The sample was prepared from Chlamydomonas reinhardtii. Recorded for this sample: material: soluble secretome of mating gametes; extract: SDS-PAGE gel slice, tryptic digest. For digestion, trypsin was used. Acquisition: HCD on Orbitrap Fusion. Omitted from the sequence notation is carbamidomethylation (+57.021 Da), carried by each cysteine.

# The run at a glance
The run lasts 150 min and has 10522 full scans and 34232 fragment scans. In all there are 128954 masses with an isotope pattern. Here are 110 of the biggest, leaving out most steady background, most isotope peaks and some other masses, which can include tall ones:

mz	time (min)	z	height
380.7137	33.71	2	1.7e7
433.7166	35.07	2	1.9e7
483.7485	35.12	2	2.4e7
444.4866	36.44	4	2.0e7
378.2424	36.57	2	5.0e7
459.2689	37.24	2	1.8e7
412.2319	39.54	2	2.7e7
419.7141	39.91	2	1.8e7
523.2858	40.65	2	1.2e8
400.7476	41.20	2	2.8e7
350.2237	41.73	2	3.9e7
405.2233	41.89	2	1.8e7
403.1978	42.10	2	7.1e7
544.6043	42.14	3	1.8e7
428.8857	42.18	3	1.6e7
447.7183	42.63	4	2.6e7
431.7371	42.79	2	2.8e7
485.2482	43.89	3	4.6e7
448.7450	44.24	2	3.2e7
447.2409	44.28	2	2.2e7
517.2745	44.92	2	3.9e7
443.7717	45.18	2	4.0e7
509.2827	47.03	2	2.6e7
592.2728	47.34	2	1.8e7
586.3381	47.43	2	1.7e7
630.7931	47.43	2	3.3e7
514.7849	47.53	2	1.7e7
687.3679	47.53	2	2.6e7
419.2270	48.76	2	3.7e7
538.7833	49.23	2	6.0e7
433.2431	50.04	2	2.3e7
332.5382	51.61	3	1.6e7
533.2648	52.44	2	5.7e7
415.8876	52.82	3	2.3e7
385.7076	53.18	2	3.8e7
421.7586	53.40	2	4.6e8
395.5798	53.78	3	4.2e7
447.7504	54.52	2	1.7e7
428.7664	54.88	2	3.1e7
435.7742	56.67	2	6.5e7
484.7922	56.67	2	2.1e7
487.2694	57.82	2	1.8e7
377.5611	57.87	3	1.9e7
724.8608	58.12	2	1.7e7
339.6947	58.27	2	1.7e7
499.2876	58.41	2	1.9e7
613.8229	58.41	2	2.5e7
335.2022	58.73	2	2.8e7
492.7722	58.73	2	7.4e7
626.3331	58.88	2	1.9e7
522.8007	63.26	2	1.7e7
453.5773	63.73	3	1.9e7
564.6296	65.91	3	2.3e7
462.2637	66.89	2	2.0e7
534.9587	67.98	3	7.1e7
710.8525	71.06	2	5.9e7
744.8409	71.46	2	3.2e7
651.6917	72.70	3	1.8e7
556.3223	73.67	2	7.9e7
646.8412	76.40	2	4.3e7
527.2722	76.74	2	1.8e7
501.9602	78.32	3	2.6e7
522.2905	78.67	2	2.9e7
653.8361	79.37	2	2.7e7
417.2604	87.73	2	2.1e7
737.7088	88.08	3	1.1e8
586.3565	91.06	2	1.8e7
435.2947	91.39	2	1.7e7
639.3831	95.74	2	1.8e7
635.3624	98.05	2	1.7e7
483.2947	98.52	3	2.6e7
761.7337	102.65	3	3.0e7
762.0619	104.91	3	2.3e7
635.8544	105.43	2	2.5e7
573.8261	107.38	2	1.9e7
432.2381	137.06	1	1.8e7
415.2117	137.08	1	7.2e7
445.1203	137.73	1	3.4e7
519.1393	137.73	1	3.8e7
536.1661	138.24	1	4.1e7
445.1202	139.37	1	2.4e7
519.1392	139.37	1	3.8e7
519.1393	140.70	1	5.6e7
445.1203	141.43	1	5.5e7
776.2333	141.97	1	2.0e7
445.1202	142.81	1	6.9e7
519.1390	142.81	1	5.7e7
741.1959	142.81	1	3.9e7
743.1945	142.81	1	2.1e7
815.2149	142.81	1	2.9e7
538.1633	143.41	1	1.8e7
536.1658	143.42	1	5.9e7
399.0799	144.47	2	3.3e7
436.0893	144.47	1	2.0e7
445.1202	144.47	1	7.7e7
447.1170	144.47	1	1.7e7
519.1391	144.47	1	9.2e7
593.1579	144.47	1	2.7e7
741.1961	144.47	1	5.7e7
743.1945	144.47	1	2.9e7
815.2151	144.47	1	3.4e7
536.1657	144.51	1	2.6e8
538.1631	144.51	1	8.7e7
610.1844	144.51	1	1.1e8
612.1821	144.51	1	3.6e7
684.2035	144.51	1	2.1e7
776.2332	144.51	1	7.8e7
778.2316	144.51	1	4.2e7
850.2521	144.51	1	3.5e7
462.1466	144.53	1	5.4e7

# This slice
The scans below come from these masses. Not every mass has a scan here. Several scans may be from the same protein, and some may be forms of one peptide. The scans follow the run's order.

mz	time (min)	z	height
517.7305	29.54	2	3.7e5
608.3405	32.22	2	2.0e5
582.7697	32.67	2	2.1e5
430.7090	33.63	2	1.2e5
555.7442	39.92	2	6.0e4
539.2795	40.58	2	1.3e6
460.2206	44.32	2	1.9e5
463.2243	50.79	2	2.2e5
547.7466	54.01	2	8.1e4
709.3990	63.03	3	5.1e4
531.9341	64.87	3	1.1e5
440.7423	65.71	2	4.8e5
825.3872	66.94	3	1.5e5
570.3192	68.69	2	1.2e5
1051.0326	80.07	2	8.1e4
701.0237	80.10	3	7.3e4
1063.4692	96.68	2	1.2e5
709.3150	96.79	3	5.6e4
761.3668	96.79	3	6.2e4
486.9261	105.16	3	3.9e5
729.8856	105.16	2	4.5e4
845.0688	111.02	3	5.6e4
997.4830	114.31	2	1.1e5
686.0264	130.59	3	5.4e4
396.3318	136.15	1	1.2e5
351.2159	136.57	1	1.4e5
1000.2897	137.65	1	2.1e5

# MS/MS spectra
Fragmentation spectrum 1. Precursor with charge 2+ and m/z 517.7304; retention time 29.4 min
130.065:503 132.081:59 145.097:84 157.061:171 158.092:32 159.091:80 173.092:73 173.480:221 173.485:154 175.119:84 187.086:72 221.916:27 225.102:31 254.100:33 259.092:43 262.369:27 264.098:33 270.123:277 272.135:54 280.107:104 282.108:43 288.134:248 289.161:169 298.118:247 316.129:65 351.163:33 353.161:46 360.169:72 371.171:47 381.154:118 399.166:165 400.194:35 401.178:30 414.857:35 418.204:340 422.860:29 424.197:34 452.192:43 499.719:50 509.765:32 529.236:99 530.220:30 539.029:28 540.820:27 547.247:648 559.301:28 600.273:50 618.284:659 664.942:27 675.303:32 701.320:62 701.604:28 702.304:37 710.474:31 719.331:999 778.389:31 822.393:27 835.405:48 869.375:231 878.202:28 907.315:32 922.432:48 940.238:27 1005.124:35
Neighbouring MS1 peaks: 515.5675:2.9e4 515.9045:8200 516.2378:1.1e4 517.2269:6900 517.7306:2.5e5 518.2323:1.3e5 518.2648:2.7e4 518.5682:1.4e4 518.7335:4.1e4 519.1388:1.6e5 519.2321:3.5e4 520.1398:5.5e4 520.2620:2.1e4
Peptide: EWTAEENR (0.99)
Source protein: Uncharacterized protein (CHLRE_17g701700v5, A8IQB8)
Ion assignments:
- internal TA-CO, 145.097
- y1-NH3, 158.092
- immonium W, 159.091
- internal TA, 173.092
- y1, 175.119
- internal EE, 259.092
- y2-NH3, 272.135
- a2, 288.134
- y2, 289.161
- b2-H2O, 298.118
- b2, 316.129
- y6-H2O^2, 351.163
- y6^2, 360.169
- b3-H2O, 399.166
- y3-H2O, 400.194
- y3-NH3, 401.178
- y3, 418.204
- y4-H2O, 529.236
- y4-NH3, 530.220
- y4, 547.247
- y5-H2O, 600.273
- y5, 618.284
- y6-H2O, 701.320
- y6-NH3, 702.304
- y6, 719.331

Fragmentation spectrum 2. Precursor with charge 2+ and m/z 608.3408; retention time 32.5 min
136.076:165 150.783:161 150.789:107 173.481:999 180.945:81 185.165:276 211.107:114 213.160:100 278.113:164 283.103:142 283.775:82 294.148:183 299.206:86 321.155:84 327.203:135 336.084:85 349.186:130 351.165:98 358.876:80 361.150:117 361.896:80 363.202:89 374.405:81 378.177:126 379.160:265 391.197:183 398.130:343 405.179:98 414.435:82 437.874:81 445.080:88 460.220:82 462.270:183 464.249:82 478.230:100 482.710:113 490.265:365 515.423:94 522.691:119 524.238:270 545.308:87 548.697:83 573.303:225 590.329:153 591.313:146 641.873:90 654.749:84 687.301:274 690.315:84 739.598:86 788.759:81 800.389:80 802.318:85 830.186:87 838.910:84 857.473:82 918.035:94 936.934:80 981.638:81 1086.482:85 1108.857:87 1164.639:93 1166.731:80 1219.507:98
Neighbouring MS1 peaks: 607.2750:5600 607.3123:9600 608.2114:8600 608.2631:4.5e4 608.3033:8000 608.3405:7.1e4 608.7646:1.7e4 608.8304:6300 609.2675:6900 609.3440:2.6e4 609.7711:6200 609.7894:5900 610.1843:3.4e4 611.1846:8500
Peptide: VINGIQTSDLR (0.90)
Source protein: Tubulin gamma chain (TUBG, Q39582)
Ion assignments:
- a2, 185.165
- b2, 213.160
- a3, 299.206
- b3, 327.203
- y4, 490.265
- y5-H2O, 573.303
- y5, 591.313

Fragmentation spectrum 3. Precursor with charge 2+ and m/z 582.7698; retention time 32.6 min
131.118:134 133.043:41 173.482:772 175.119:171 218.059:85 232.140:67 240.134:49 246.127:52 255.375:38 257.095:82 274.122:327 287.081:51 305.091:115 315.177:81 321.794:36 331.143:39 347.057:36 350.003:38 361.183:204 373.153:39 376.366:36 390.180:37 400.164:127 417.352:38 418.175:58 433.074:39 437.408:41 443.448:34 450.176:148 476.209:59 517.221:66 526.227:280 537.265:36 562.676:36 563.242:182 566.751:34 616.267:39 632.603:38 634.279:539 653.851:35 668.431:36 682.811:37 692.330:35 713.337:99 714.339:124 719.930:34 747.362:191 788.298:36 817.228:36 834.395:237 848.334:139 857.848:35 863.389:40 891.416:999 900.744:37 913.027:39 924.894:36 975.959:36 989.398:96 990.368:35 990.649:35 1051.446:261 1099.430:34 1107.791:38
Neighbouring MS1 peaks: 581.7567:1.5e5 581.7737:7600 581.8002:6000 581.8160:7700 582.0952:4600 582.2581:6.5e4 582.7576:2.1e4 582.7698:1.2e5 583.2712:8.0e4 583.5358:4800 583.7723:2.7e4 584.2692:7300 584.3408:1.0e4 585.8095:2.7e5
Peptide: ICGSIASDEGR (0.99)
Source protein: Uncharacterized protein (CHLRE_17g701700v5, A8IQB8)
Ion assignments:
- immonium C(cam), 133.043
- y1, 175.119
- internal CG, 218.059
- y2, 232.140
- a2, 246.127
- b2, 274.122
- internal CGS-H2O, 287.081
- internal CGS, 305.091
- b3, 331.143
- y3, 361.183
- a4, 390.180
- b4-H2O, 400.164
- b4, 418.175
- y4, 476.209
- y10-H2O^2, 517.221
- y10^2, 526.227
- y5, 563.242
- y6-H2O, 616.267
- y6, 634.279
- y7, 747.362
- y8, 834.395
- y9, 891.416
- y10, 1051.446

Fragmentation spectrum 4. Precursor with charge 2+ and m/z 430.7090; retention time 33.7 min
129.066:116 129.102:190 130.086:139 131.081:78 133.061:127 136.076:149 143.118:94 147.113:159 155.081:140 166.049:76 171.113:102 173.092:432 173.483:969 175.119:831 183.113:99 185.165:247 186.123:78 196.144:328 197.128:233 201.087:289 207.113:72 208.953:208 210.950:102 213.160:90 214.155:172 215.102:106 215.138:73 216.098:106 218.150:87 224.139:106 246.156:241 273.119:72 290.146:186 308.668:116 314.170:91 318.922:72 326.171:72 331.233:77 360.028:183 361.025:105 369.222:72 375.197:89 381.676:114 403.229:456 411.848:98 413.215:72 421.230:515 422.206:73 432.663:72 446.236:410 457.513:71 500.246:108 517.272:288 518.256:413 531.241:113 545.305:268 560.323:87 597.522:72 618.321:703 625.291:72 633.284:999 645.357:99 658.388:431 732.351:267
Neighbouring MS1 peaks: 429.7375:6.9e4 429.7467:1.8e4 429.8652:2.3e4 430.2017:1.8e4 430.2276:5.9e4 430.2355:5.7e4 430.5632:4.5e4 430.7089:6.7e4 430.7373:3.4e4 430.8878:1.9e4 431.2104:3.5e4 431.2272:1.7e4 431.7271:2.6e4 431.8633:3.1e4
Peptide: GAVDDLDR (0.99)
Source protein: Serine decarboxylase (CHLRE_01g038250v5, A0A2K3E765)
Ion assignments:
- b2, 129.066
- y1, 175.119
- y2-NH3, 273.119
- y2, 290.146
- y3, 403.229
- y4-H2O, 500.246
- y4, 518.256
- y5, 633.284
- y6, 732.351

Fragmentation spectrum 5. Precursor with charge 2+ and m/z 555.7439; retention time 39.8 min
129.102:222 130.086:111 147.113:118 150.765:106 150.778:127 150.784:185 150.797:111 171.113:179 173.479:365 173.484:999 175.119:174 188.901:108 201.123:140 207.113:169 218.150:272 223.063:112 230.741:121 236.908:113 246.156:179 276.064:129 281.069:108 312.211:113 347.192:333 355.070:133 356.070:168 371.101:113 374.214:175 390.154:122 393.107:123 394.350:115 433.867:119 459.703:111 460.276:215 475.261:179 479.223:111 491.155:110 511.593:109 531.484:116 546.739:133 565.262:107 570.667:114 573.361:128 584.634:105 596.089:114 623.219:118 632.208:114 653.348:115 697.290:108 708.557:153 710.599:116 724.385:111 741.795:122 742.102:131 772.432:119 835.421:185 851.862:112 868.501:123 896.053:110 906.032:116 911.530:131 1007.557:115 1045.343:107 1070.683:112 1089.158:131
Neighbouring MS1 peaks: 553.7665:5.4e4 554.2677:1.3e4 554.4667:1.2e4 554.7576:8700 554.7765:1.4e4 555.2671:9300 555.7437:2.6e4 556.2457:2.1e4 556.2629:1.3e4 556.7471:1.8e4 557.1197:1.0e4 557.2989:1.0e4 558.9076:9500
Peptide: CDDM(ox)IIEAK (0.99)
Source protein: 38 kDa ribosome-associated protein (Rap38, Q6Y682)
Ion assignments:
- y1-H2O, 129.102
- y1-NH3, 130.086
- y1, 147.113
- y2-NH3, 201.123
- y2, 218.150
- b2, 276.064
- y3, 347.192
- y4, 460.276
- precursor-H2O^2, 546.739
- y5, 573.361
- y7, 835.421

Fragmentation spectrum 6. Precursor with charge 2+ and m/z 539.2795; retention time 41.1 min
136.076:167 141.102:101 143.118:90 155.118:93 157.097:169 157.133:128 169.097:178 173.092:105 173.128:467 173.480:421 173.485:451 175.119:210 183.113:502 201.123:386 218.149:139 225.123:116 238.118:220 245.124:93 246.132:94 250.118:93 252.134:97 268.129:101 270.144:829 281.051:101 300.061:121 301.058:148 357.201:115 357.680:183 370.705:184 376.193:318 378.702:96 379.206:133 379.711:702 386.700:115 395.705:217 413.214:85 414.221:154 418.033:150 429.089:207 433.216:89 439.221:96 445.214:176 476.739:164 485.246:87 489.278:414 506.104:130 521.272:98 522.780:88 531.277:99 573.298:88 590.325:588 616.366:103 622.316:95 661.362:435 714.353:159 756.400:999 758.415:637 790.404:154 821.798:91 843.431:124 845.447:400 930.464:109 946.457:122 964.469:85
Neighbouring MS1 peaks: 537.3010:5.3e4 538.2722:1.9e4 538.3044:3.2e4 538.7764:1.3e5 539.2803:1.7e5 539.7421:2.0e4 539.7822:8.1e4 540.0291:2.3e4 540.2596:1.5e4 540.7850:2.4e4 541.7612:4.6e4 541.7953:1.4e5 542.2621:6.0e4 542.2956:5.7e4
Peptide: no peptide assigned

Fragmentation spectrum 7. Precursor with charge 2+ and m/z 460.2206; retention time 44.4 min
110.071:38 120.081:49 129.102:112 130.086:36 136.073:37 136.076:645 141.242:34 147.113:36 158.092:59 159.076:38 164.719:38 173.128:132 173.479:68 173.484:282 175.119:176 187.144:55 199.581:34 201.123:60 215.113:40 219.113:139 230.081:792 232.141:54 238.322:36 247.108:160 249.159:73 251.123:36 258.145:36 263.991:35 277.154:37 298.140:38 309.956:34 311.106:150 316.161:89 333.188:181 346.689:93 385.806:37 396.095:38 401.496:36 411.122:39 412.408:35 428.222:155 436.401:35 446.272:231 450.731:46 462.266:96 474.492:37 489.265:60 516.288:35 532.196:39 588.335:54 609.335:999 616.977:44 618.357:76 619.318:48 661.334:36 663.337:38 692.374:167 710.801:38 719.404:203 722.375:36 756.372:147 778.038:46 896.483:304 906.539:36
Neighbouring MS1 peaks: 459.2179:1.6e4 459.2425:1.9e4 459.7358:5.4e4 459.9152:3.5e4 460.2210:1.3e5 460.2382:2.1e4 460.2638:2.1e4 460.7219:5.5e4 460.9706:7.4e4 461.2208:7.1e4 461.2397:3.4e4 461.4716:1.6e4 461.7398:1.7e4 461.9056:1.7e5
Peptide: YM(ox)YLTGR (0.99)
Source protein: Uncharacterized protein (CHLRE_17g701700v5, A8IQB8)
Ion assignments:
- immonium Y, 136.076
- y1-NH3, 158.092
- y1, 175.119
- y2-NH3, 215.113
- y2, 232.141
- b2-CH4SO, 247.108
- b2, 311.106
- y3-NH3, 316.161
- y3, 333.188
- precursor-CH4SO^2, 428.222
- y4, 446.272
- y5, 609.335
- y6-CH4SO, 692.374
- y6, 756.372

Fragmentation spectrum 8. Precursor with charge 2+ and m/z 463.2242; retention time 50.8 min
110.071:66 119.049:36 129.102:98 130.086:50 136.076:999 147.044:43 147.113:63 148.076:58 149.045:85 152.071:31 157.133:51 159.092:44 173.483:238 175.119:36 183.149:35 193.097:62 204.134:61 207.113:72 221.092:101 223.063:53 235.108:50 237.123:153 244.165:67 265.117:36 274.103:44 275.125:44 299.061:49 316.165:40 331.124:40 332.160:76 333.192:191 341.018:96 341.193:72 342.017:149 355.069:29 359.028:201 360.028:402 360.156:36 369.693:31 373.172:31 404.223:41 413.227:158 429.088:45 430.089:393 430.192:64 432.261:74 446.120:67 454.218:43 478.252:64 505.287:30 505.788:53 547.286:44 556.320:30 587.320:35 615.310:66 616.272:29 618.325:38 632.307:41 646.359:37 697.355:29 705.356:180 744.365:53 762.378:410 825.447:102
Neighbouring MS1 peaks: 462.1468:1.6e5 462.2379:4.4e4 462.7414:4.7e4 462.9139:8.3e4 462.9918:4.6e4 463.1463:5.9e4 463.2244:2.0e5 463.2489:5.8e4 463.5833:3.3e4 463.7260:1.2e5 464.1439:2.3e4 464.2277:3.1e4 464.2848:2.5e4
Peptide: YGSADVWK (0.99)
Source protein: Serine/threonine-protein phosphatase (CHLRE_03g199983v5, A8JBP0)
Ion assignments:
- y1-H2O, 129.102
- y1-NH3, 130.086
- immonium Y, 136.076
- y1, 147.113
- immonium W, 159.092
- a2, 193.097
- b2, 221.092
- internal SAD, 274.103
- y2-NH3, 316.165
- internal GSAD, 331.124
- y2, 333.192
- internal SADV, 373.172
- y3, 432.261
- precursor-H2O^2, 454.218
- y4, 547.286
- y5, 618.325
- y6, 705.356
- y7-H2O, 744.365
- y7, 762.378

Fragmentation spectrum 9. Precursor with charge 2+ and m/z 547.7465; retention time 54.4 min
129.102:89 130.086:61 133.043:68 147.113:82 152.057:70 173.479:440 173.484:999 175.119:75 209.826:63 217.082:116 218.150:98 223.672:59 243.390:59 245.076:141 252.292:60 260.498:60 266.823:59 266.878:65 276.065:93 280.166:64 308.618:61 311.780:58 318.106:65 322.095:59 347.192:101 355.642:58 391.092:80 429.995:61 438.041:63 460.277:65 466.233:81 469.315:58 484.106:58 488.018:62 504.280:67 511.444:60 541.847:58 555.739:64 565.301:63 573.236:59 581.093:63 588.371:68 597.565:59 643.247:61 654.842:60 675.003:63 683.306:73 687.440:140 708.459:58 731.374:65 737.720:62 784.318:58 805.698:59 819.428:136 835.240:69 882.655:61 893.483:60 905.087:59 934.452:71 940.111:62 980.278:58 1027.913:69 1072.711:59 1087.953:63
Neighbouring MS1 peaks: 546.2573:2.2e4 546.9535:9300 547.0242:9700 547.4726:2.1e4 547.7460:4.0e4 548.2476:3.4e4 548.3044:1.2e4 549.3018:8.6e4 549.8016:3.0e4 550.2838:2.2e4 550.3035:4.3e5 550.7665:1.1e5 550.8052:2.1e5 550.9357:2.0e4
Relative to scan 5, the neutral mass is about 15.99 Da lighter. Recurring here: scan 5's b2, y1, y2, y3 and y4. Moved by the same mass: scan 5's y7 to 819.428.
Peptide: CDDMIIEAK (0.90)
Source protein: 38 kDa ribosome-associated protein (Rap38, Q6Y682)
Ion assignments:
- y1-H2O, 129.102
- y1-NH3, 130.086
- a1, 133.043
- y1, 147.113
- y2, 218.150
- b2, 276.065
- y3, 347.192
- b3, 391.092
- y4, 460.277
- y7, 819.428
- y8, 934.452

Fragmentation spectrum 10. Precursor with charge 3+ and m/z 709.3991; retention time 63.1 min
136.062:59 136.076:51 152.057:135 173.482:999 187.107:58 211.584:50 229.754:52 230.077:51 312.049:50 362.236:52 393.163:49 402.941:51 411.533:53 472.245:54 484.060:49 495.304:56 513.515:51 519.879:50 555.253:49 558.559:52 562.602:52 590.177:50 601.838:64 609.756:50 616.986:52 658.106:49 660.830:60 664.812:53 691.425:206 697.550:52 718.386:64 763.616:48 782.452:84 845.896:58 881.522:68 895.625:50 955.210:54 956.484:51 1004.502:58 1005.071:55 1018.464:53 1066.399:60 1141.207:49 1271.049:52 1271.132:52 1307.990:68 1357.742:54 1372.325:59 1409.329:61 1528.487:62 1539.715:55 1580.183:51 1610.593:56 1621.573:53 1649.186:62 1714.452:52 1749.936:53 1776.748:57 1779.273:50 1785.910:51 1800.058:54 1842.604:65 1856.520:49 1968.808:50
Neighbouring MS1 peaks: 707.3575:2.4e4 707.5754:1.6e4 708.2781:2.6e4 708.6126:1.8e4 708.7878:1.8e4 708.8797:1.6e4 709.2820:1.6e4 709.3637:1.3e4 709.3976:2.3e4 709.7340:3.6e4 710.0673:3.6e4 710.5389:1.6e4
Peptide: AGRPIPVPGSGQQVTQLGHVK (0.60)
Source protein: 38 kDa ribosome-associated protein (Rap38, Q6Y682), if the peptide is right
Ion assignments:
- b5, 495.304
- b7, 691.425
- y14^2, 718.386
- y7, 782.452
- y8, 881.522

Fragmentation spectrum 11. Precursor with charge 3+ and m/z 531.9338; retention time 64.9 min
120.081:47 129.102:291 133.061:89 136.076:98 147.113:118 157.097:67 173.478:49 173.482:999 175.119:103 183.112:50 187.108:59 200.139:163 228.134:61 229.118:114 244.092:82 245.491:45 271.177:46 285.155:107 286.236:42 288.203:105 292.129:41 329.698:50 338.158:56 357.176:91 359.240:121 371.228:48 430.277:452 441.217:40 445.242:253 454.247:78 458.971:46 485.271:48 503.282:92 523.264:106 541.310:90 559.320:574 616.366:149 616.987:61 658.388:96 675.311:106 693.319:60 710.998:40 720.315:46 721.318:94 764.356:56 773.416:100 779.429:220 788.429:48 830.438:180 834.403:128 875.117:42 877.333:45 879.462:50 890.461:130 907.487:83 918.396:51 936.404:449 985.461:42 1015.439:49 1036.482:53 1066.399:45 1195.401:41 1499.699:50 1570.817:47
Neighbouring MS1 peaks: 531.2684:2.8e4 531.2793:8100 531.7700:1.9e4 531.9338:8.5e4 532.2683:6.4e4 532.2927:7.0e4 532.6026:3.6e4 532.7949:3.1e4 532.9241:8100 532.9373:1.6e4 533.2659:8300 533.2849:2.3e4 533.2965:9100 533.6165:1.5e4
Peptide: KGNEYTAGDVEAALR (0.99)
Source protein: Uncharacterized protein (CHLRE_16g659950v5, A8J8M5)
Ion assignments:
- immonium Y, 136.076
- y1, 175.119
- internal AGD, 244.092
- y2-NH3, 271.177
- y2, 288.203
- y6^2, 329.698
- b6-H2O^2, 338.158
- y3, 359.240
- y4, 430.277
- y5-H2O, 541.310
- y5, 559.320
- y6, 658.388
- b6-H2O, 675.311
- b6, 693.319
- b7, 764.356
- y7, 773.416
- y8, 830.438
- b9-H2O, 918.396
- b9, 936.404
Looks chimeric with: GVQYLNEIK [z=2] - y1 147.113, b2 157.097, b3 285.155, y4 503.282, y5 616.366, y6 779.429, y7 907.487

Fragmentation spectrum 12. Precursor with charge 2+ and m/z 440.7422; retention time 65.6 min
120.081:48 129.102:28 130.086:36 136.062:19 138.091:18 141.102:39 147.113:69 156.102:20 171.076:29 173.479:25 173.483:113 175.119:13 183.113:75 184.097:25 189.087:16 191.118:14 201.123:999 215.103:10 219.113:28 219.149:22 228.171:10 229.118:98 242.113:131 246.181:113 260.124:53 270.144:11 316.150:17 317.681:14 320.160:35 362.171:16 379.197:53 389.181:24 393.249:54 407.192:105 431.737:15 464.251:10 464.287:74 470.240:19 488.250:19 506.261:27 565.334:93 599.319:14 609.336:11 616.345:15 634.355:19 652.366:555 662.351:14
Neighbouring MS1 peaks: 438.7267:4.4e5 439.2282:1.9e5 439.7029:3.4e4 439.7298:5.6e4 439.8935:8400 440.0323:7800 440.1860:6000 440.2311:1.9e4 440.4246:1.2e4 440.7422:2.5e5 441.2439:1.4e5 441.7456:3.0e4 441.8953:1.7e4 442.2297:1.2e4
Peptide: DLSTAFVK (0.99)
Source protein: 38 kDa ribosome-associated protein (Rap38, Q6Y682)
Ion assignments:
- immonium F, 120.081
- y1-H2O, 129.102
- y1-NH3, 130.086
- y1, 147.113
- internal ST-H2O, 171.076
- internal ST, 189.087
- internal AF-CO, 191.118
- a2, 201.123
- internal AF, 219.113
- y2-H2O, 228.171
- b2, 229.118
- internal STA-H2O, 242.113
- y2, 246.181
- internal STA, 260.124
- b3, 316.150
- y6-H2O^2, 317.681
- internal TAF, 320.160
- y3, 393.249
- internal STAF, 407.192
- precursor-H2O^2, 431.737
- y4, 464.287
- y5, 565.334
- y6-H2O, 634.355
- y6, 652.366

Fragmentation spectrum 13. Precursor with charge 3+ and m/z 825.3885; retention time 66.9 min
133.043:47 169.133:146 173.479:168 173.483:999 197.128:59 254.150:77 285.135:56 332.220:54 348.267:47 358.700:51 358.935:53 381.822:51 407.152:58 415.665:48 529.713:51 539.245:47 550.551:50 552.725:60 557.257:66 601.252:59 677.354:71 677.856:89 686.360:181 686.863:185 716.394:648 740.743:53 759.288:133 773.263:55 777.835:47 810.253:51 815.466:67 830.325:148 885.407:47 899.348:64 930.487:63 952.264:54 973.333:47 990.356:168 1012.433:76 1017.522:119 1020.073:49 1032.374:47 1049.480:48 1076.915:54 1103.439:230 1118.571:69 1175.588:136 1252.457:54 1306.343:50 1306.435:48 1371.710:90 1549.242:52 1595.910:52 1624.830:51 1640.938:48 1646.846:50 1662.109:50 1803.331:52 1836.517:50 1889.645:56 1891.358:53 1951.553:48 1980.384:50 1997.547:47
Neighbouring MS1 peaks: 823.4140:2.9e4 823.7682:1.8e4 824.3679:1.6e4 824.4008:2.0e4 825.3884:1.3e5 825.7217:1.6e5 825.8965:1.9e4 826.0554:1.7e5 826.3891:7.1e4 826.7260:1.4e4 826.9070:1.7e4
Peptide: FHCEGQACLPVGTSDVPGQSTVK (0.99)
Source protein: Casein kinase II subunit beta (CHLRE_01g016556v5, A0A2K3E5T0)
Ion assignments:
- immonium C(cam), 133.043
- internal PV-CO, 169.133
- internal PV, 197.128
- internal PVG, 254.150
- b2, 285.135
- y7^2, 358.700
- b7-NH3^2, 407.152
- b7^2, 415.665
- internal PVGTSD, 557.257
- y14-H2O^2, 677.354
- y14-H2O^2 iso1, 677.856
- y14^2, 686.360
- y14^2 iso1, 686.863
- y7, 716.394
- b6, 759.288
- y8, 815.466
- b7, 830.325
- y9, 930.487
- b8-NH3, 973.333
- b8, 990.356
- b19-NH3^2, 1012.433
- y10, 1017.522
- b9, 1103.439
- y11, 1118.571
- y12, 1175.588
- y14, 1371.710

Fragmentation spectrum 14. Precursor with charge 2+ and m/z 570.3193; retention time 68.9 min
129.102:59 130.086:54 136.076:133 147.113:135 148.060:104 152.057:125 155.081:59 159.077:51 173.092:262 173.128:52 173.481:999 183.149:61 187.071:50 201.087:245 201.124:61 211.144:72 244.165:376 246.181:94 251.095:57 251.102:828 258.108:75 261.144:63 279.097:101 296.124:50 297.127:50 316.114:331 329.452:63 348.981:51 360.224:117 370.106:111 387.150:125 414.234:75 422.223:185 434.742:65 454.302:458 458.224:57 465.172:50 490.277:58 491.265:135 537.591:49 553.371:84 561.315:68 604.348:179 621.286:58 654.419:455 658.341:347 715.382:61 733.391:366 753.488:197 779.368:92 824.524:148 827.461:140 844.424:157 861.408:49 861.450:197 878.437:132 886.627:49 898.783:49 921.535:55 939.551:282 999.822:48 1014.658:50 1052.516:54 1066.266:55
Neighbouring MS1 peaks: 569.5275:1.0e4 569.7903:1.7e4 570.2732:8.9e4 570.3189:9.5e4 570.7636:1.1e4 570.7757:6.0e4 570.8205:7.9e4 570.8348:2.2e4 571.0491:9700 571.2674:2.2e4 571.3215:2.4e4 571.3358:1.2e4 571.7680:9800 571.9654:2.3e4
Peptide: AEDAVTVPLPK (0.99)
Source protein: Eukaryotic translation initiation factor 2A (CHLRE_08g375900v5, A0A2K3DHP9)
Ion assignments:
- y1-H2O, 129.102
- y1-NH3, 130.086
- y1, 147.113
- a2, 173.092
- b2, 201.087
- y2, 244.165
- b3, 316.114
- b4, 387.150
- y4, 454.302
- y5, 553.371
- precursor-H2O^2, 561.315
- y6, 654.419
- y7, 753.488
- y8, 824.524
- y9-H2O, 921.535
- y9, 939.551
Looks chimeric with: DYQELMNVK [z=2] - y2 246.181, b2 279.097, y3 360.224, y4 491.265, y5 604.348, y6 733.391, y7 861.450

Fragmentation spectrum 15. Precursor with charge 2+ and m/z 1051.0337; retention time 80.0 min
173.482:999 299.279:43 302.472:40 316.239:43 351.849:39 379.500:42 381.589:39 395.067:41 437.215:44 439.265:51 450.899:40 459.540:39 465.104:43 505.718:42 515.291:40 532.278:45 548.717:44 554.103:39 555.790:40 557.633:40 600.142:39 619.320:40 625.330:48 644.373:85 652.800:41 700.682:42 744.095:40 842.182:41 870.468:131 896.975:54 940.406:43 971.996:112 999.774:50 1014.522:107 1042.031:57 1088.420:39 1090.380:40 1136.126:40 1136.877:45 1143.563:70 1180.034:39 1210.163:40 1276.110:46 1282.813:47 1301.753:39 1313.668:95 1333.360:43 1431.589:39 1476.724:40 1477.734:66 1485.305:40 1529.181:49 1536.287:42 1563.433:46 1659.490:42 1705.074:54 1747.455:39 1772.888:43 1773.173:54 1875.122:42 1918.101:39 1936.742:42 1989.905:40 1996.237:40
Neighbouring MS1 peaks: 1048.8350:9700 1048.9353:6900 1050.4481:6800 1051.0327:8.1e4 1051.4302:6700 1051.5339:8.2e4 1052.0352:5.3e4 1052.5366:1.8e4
Peptide: GTPAGAGLYGLEGSPEPTATVR (0.90)
Source protein: Eukaryotic translation initiation factor 2A (CHLRE_08g375900v5, A0A2K3DHP9)
Ion assignments:
- b6-H2O, 437.215
- b8, 625.330
- y6, 644.373
- y8, 870.468
- y20^2, 971.996
- y10, 1014.522
- precursor-H2O^2, 1042.031
- y11, 1143.563
- y13, 1313.668
- y14, 1476.724
- y14 iso1, 1477.734

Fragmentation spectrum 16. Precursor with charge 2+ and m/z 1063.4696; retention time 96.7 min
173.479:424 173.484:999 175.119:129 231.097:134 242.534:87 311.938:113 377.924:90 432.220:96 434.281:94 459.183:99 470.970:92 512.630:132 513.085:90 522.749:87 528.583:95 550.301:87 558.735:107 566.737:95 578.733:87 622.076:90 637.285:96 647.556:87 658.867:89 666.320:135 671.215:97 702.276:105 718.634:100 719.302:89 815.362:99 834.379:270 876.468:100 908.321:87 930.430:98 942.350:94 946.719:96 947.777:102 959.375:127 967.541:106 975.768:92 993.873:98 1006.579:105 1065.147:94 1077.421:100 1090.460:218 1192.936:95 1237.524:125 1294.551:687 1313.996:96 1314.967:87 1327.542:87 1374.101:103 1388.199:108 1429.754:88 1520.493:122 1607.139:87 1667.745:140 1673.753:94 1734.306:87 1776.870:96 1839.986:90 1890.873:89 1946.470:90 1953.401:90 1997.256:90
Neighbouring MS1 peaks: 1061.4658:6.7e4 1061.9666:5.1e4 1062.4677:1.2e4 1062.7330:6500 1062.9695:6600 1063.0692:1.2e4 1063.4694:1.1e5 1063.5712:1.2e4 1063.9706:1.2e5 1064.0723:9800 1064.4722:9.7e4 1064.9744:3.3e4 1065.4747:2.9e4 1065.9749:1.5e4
Peptide: TENNPYLGFCYTSFQER (0.99)
Source protein: Uncharacterized protein (CHLRE_17g701700v5, A8IQB8)
Ion assignments:
- y1, 175.119
- b2, 231.097
- y3, 432.220
- b4, 459.183
- y5, 666.320
- b6-NH3, 702.276
- b6, 719.302
- b7-NH3, 815.362
- y13^2, 834.379
- y7, 930.430
- y8, 1090.460
- y9, 1237.524
- y10, 1294.551
- y13, 1667.745

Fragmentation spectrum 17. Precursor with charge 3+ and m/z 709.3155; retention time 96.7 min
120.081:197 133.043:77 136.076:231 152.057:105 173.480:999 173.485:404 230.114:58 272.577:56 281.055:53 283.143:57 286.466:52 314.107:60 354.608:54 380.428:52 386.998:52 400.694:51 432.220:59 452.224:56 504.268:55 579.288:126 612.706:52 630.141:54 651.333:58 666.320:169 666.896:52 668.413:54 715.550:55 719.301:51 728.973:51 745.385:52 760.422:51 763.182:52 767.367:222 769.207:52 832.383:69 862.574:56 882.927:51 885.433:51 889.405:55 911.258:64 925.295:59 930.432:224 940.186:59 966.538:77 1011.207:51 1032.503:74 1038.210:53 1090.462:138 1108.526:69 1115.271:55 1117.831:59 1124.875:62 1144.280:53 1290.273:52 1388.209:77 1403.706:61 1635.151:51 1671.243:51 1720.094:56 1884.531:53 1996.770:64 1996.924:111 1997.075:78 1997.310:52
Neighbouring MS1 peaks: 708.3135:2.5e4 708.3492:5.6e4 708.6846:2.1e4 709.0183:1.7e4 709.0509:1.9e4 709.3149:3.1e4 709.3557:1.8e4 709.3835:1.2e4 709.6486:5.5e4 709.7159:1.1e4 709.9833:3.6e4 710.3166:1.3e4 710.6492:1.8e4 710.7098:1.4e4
Same neutral mass as scan 16, at another charge and at about the same time. Recurring here: that scan's b6, y3, y5, y7 and y8.
Peptide: TENNPYLGFCYTSFQER (0.99)
Source protein: Uncharacterized protein (CHLRE_17g701700v5, A8IQB8)
Ion assignments:
- immonium F, 120.081
- immonium C(cam), 133.043
- immonium Y, 136.076
- y3, 432.220
- y4, 579.288
- y5, 666.320
- b6, 719.301
- y6, 767.367
- b7, 832.383
- b8, 889.405
- y7, 930.432
- y8, 1090.462

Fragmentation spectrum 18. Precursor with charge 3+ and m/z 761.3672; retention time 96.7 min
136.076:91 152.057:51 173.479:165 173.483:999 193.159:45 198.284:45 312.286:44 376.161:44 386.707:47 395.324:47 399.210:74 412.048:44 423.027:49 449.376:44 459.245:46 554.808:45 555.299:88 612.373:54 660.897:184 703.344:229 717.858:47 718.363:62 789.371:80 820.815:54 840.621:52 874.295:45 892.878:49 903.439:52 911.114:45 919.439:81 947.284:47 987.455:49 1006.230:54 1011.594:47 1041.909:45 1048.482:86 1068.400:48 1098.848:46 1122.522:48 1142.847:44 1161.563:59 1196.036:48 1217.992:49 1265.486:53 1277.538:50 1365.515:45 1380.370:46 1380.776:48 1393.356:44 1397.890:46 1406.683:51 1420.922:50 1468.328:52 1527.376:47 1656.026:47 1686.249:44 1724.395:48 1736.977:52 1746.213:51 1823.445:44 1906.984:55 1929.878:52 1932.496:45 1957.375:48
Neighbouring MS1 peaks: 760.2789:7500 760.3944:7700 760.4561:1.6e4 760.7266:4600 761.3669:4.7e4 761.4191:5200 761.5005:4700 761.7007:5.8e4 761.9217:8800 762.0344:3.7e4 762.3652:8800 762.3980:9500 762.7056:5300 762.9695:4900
Peptide: YSINNLGDPFIESNYGVHSR (0.90)
Source protein: Serine decarboxylase (CHLRE_01g038250v5, A0A2K3E765)
Ion assignments:
- immonium Y, 136.076
- y3, 399.210
- y5, 555.299
- y12^2, 703.344
- y6, 718.363
- y14^2, 789.371
- y8, 919.439
- y9, 1048.482
- y10, 1161.563

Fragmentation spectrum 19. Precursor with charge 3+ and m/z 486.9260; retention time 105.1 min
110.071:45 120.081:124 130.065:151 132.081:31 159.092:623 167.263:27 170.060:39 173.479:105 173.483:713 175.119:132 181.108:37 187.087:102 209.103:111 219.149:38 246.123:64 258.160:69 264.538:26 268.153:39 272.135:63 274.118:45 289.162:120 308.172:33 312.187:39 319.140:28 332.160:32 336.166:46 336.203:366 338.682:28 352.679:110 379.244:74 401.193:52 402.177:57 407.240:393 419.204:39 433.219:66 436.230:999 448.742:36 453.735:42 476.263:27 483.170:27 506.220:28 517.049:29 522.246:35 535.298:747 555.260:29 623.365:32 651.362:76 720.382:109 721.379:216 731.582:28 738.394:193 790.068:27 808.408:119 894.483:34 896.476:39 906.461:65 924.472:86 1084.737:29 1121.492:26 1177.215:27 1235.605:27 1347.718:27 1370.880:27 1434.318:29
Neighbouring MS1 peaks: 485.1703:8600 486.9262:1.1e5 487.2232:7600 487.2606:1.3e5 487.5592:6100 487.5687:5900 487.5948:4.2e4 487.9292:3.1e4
Peptide: VVHAPFSWVFNR (0.99)
Source protein: Uncharacterized protein (CHLRE_17g701700v5, A8IQB8)
Ion assignments:
- immonium H, 110.071
- immonium F, 120.081
- immonium W, 159.092
- y1, 175.119
- internal HA-CO, 181.108
- internal HA, 209.103
- internal SW-CO, 246.123
- y4^2, 268.153
- y2-NH3, 272.135
- internal SW, 274.118
- y2, 289.162
- internal VHA, 308.172
- internal PFS, 332.160
- b3, 336.203
- y5-NH3^2, 352.679
- a4, 379.244
- b4, 407.240
- y3-NH3, 419.204
- y3, 436.230
- b8-H2O^2, 453.735
- y4, 535.298
- a6, 623.365
- b6, 651.362
- b7-H2O, 720.382
- y5, 721.379
- b7, 738.394
- y6, 808.408
- a8, 896.476
- b8-H2O, 906.461
- b8, 924.472

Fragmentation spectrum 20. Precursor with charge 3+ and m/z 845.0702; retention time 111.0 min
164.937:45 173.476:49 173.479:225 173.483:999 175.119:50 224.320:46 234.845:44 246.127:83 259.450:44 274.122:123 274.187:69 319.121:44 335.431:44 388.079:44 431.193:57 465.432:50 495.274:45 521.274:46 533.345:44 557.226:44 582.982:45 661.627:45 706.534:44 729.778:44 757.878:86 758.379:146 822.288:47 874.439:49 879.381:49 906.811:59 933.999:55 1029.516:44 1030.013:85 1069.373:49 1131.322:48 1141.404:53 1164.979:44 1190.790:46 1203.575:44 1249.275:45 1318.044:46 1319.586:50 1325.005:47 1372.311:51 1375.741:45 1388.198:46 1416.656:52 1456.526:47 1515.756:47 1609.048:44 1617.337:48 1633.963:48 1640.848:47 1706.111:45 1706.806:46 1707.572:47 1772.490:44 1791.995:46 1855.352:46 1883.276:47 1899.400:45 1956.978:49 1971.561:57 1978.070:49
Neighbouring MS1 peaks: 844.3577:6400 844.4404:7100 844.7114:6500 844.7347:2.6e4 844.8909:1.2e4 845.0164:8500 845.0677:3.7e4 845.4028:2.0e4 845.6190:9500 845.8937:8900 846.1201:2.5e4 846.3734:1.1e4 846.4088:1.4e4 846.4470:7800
Peptide: CWQPADFLPPSEDPDFLDKVR selected as M+1 (0.65)
Source protein: Uncharacterized protein (CHLRE_17g701700v5, A8IQB8), if the peptide is right
Ion assignments:
- y1, 175.119
- y2, 274.187
- a2, 319.121
- y8^2, 495.274
- y13^2, 757.878
- y13^2 iso1, 758.379
- y18^2, 1029.516
- y18^2 iso1, 1030.013

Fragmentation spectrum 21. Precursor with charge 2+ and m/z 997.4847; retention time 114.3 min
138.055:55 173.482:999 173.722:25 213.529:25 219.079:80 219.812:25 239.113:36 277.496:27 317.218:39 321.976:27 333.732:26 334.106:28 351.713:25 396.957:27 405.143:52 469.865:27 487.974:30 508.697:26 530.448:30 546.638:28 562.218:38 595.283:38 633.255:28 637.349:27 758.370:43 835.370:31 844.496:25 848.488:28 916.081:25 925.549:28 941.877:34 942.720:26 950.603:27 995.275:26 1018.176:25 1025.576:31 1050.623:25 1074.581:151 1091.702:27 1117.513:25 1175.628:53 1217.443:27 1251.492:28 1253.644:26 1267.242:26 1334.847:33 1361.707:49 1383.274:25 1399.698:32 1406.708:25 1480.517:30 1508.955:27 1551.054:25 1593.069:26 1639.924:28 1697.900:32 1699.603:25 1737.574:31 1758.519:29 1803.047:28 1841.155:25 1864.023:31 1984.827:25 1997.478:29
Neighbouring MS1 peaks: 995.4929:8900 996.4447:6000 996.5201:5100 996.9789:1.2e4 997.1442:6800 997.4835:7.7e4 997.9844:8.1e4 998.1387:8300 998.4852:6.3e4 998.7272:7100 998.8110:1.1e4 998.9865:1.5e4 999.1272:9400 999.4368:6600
Peptide: AM(ox)ADLDWTPEFGLVDGLK (0.90)
Source protein: 38 kDa ribosome-associated protein (Rap38, Q6Y682)
Ion assignments:
- b2, 219.079
- y3, 317.218
- b4, 405.143
- b6, 633.255
- y8, 848.488
- y10, 1074.581
- y11, 1175.628
- y12, 1361.707

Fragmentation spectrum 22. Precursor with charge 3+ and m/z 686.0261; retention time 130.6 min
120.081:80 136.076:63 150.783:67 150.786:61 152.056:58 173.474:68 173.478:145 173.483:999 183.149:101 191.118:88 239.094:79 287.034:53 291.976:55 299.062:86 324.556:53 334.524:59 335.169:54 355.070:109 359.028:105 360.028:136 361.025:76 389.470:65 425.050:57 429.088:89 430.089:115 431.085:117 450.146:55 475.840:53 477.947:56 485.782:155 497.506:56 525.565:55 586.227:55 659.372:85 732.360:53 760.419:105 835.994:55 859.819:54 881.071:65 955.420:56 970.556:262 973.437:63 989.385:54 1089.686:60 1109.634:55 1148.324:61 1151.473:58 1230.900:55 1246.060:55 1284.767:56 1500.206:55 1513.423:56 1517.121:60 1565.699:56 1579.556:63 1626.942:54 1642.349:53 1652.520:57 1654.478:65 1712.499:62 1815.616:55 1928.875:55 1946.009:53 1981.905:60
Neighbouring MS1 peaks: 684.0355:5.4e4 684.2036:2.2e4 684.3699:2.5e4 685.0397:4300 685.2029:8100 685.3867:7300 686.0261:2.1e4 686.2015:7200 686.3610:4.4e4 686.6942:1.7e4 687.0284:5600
Peptide: AFTDLFDYLPLTGLVENK (0.60)
Source protein: Serine/threonine-protein phosphatase (CHLRE_03g199983v5, A8JBP0), if the peptide is right
Ion assignments:
- immonium F, 120.081
- immonium Y, 136.076
- a2, 191.118
- y9^2, 485.782
- y6, 659.372
- y7, 760.419
- b8-H2O, 955.420
- y9, 970.556
- b8, 973.437

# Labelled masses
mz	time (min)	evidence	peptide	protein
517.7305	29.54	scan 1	EWTAEENR	Uncharacterized protein (A8IQB8)
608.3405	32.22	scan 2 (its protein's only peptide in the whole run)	VINGIQTSDLR	TUBG (rests on one peptide)
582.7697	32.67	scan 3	ICGSIASDEGR	Uncharacterized protein (A8IQB8)
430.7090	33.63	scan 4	GAVDDLDR	Serine decarboxylase (A0A2K3E765)
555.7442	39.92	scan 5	CDDM(ox)IIEAK	Rap38
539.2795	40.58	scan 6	not assigned	-
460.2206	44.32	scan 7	YM(ox)YLTGR	Uncharacterized protein (A8IQB8)
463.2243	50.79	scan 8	YGSADVWK	Serine/threonine-protein phosphatase (A8JBP0)
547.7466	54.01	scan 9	CDDMIIEAK	Rap38
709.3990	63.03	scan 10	AGRPIPVPGSGQQVTQLGHVK (uncertain)	Rap38, if the peptide is right
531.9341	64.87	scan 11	KGNEYTAGDVEAALR	Uncharacterized protein (A8J8M5)
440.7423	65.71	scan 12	DLSTAFVK	Rap38
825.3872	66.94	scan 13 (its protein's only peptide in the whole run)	FHCEGQACLPVGTSDVPGQSTVK	Casein kinase II subunit beta (A0A2K3E5T0) (rests on one peptide)
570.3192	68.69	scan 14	AEDAVTVPLPK	Eukaryotic translation initiation factor 2A (A0A2K3DHP9)
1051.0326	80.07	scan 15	GTPAGAGLYGLEGSPEPTATVR	Eukaryotic translation initiation factor 2A (A0A2K3DHP9)
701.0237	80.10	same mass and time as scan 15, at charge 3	GTPAGAGLYGLEGSPEPTATVR	Eukaryotic translation initiation factor 2A (A0A2K3DHP9)
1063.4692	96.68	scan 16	TENNPYLGFCYTSFQER	Uncharacterized protein (A8IQB8)
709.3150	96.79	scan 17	TENNPYLGFCYTSFQER	Uncharacterized protein (A8IQB8)
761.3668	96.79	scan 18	YSINNLGDPFIESNYGVHSR	Serine decarboxylase (A0A2K3E765)
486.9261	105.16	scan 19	VVHAPFSWVFNR	Uncharacterized protein (A8IQB8)
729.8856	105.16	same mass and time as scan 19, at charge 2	VVHAPFSWVFNR	Uncharacterized protein (A8IQB8)
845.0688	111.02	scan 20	CWQPADFLPPSEDPDFLDKVR selected as M+1 (uncertain)	Uncharacterized protein (A8IQB8), if the peptide is right
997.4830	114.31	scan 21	AM(ox)ADLDWTPEFGLVDGLK	Rap38
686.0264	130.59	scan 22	AFTDLFDYLPLTGLVENK (uncertain)	Serine/threonine-protein phosphatase (A8JBP0), if the peptide is right
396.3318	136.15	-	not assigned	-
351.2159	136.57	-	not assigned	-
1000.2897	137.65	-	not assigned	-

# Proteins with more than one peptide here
- Scans 1, 3, 7, 16, 17 and 19: 5 peptides of Uncharacterized protein (CHLRE_17g701700v5, A8IQB8). These scans cover residues 169-176, 184-190, 212-228, 252-262 and 386-397 of its 401 residues. Scan 20 may belong here too.
- Scans 4 and 18: 2 peptides of Serine decarboxylase (CHLRE_01g038250v5, A0A2K3E765). These scans cover residues 120-139 and 249-256 of its 471 residues.
- Scans 5, 9, 12 and 21: 3 peptides of 38 kDa ribosome-associated protein (Rap38, Q6Y682). These scans cover residues 258-265, 335-352 and 372-380 of its 401 residues. Scan 10 may belong here too.
- Scans 14 and 15: 2 peptides of Eukaryotic translation initiation factor 2A (CHLRE_08g375900v5, A0A2K3DHP9). These scans cover residues 190-211 and 262-272 of its 617 residues.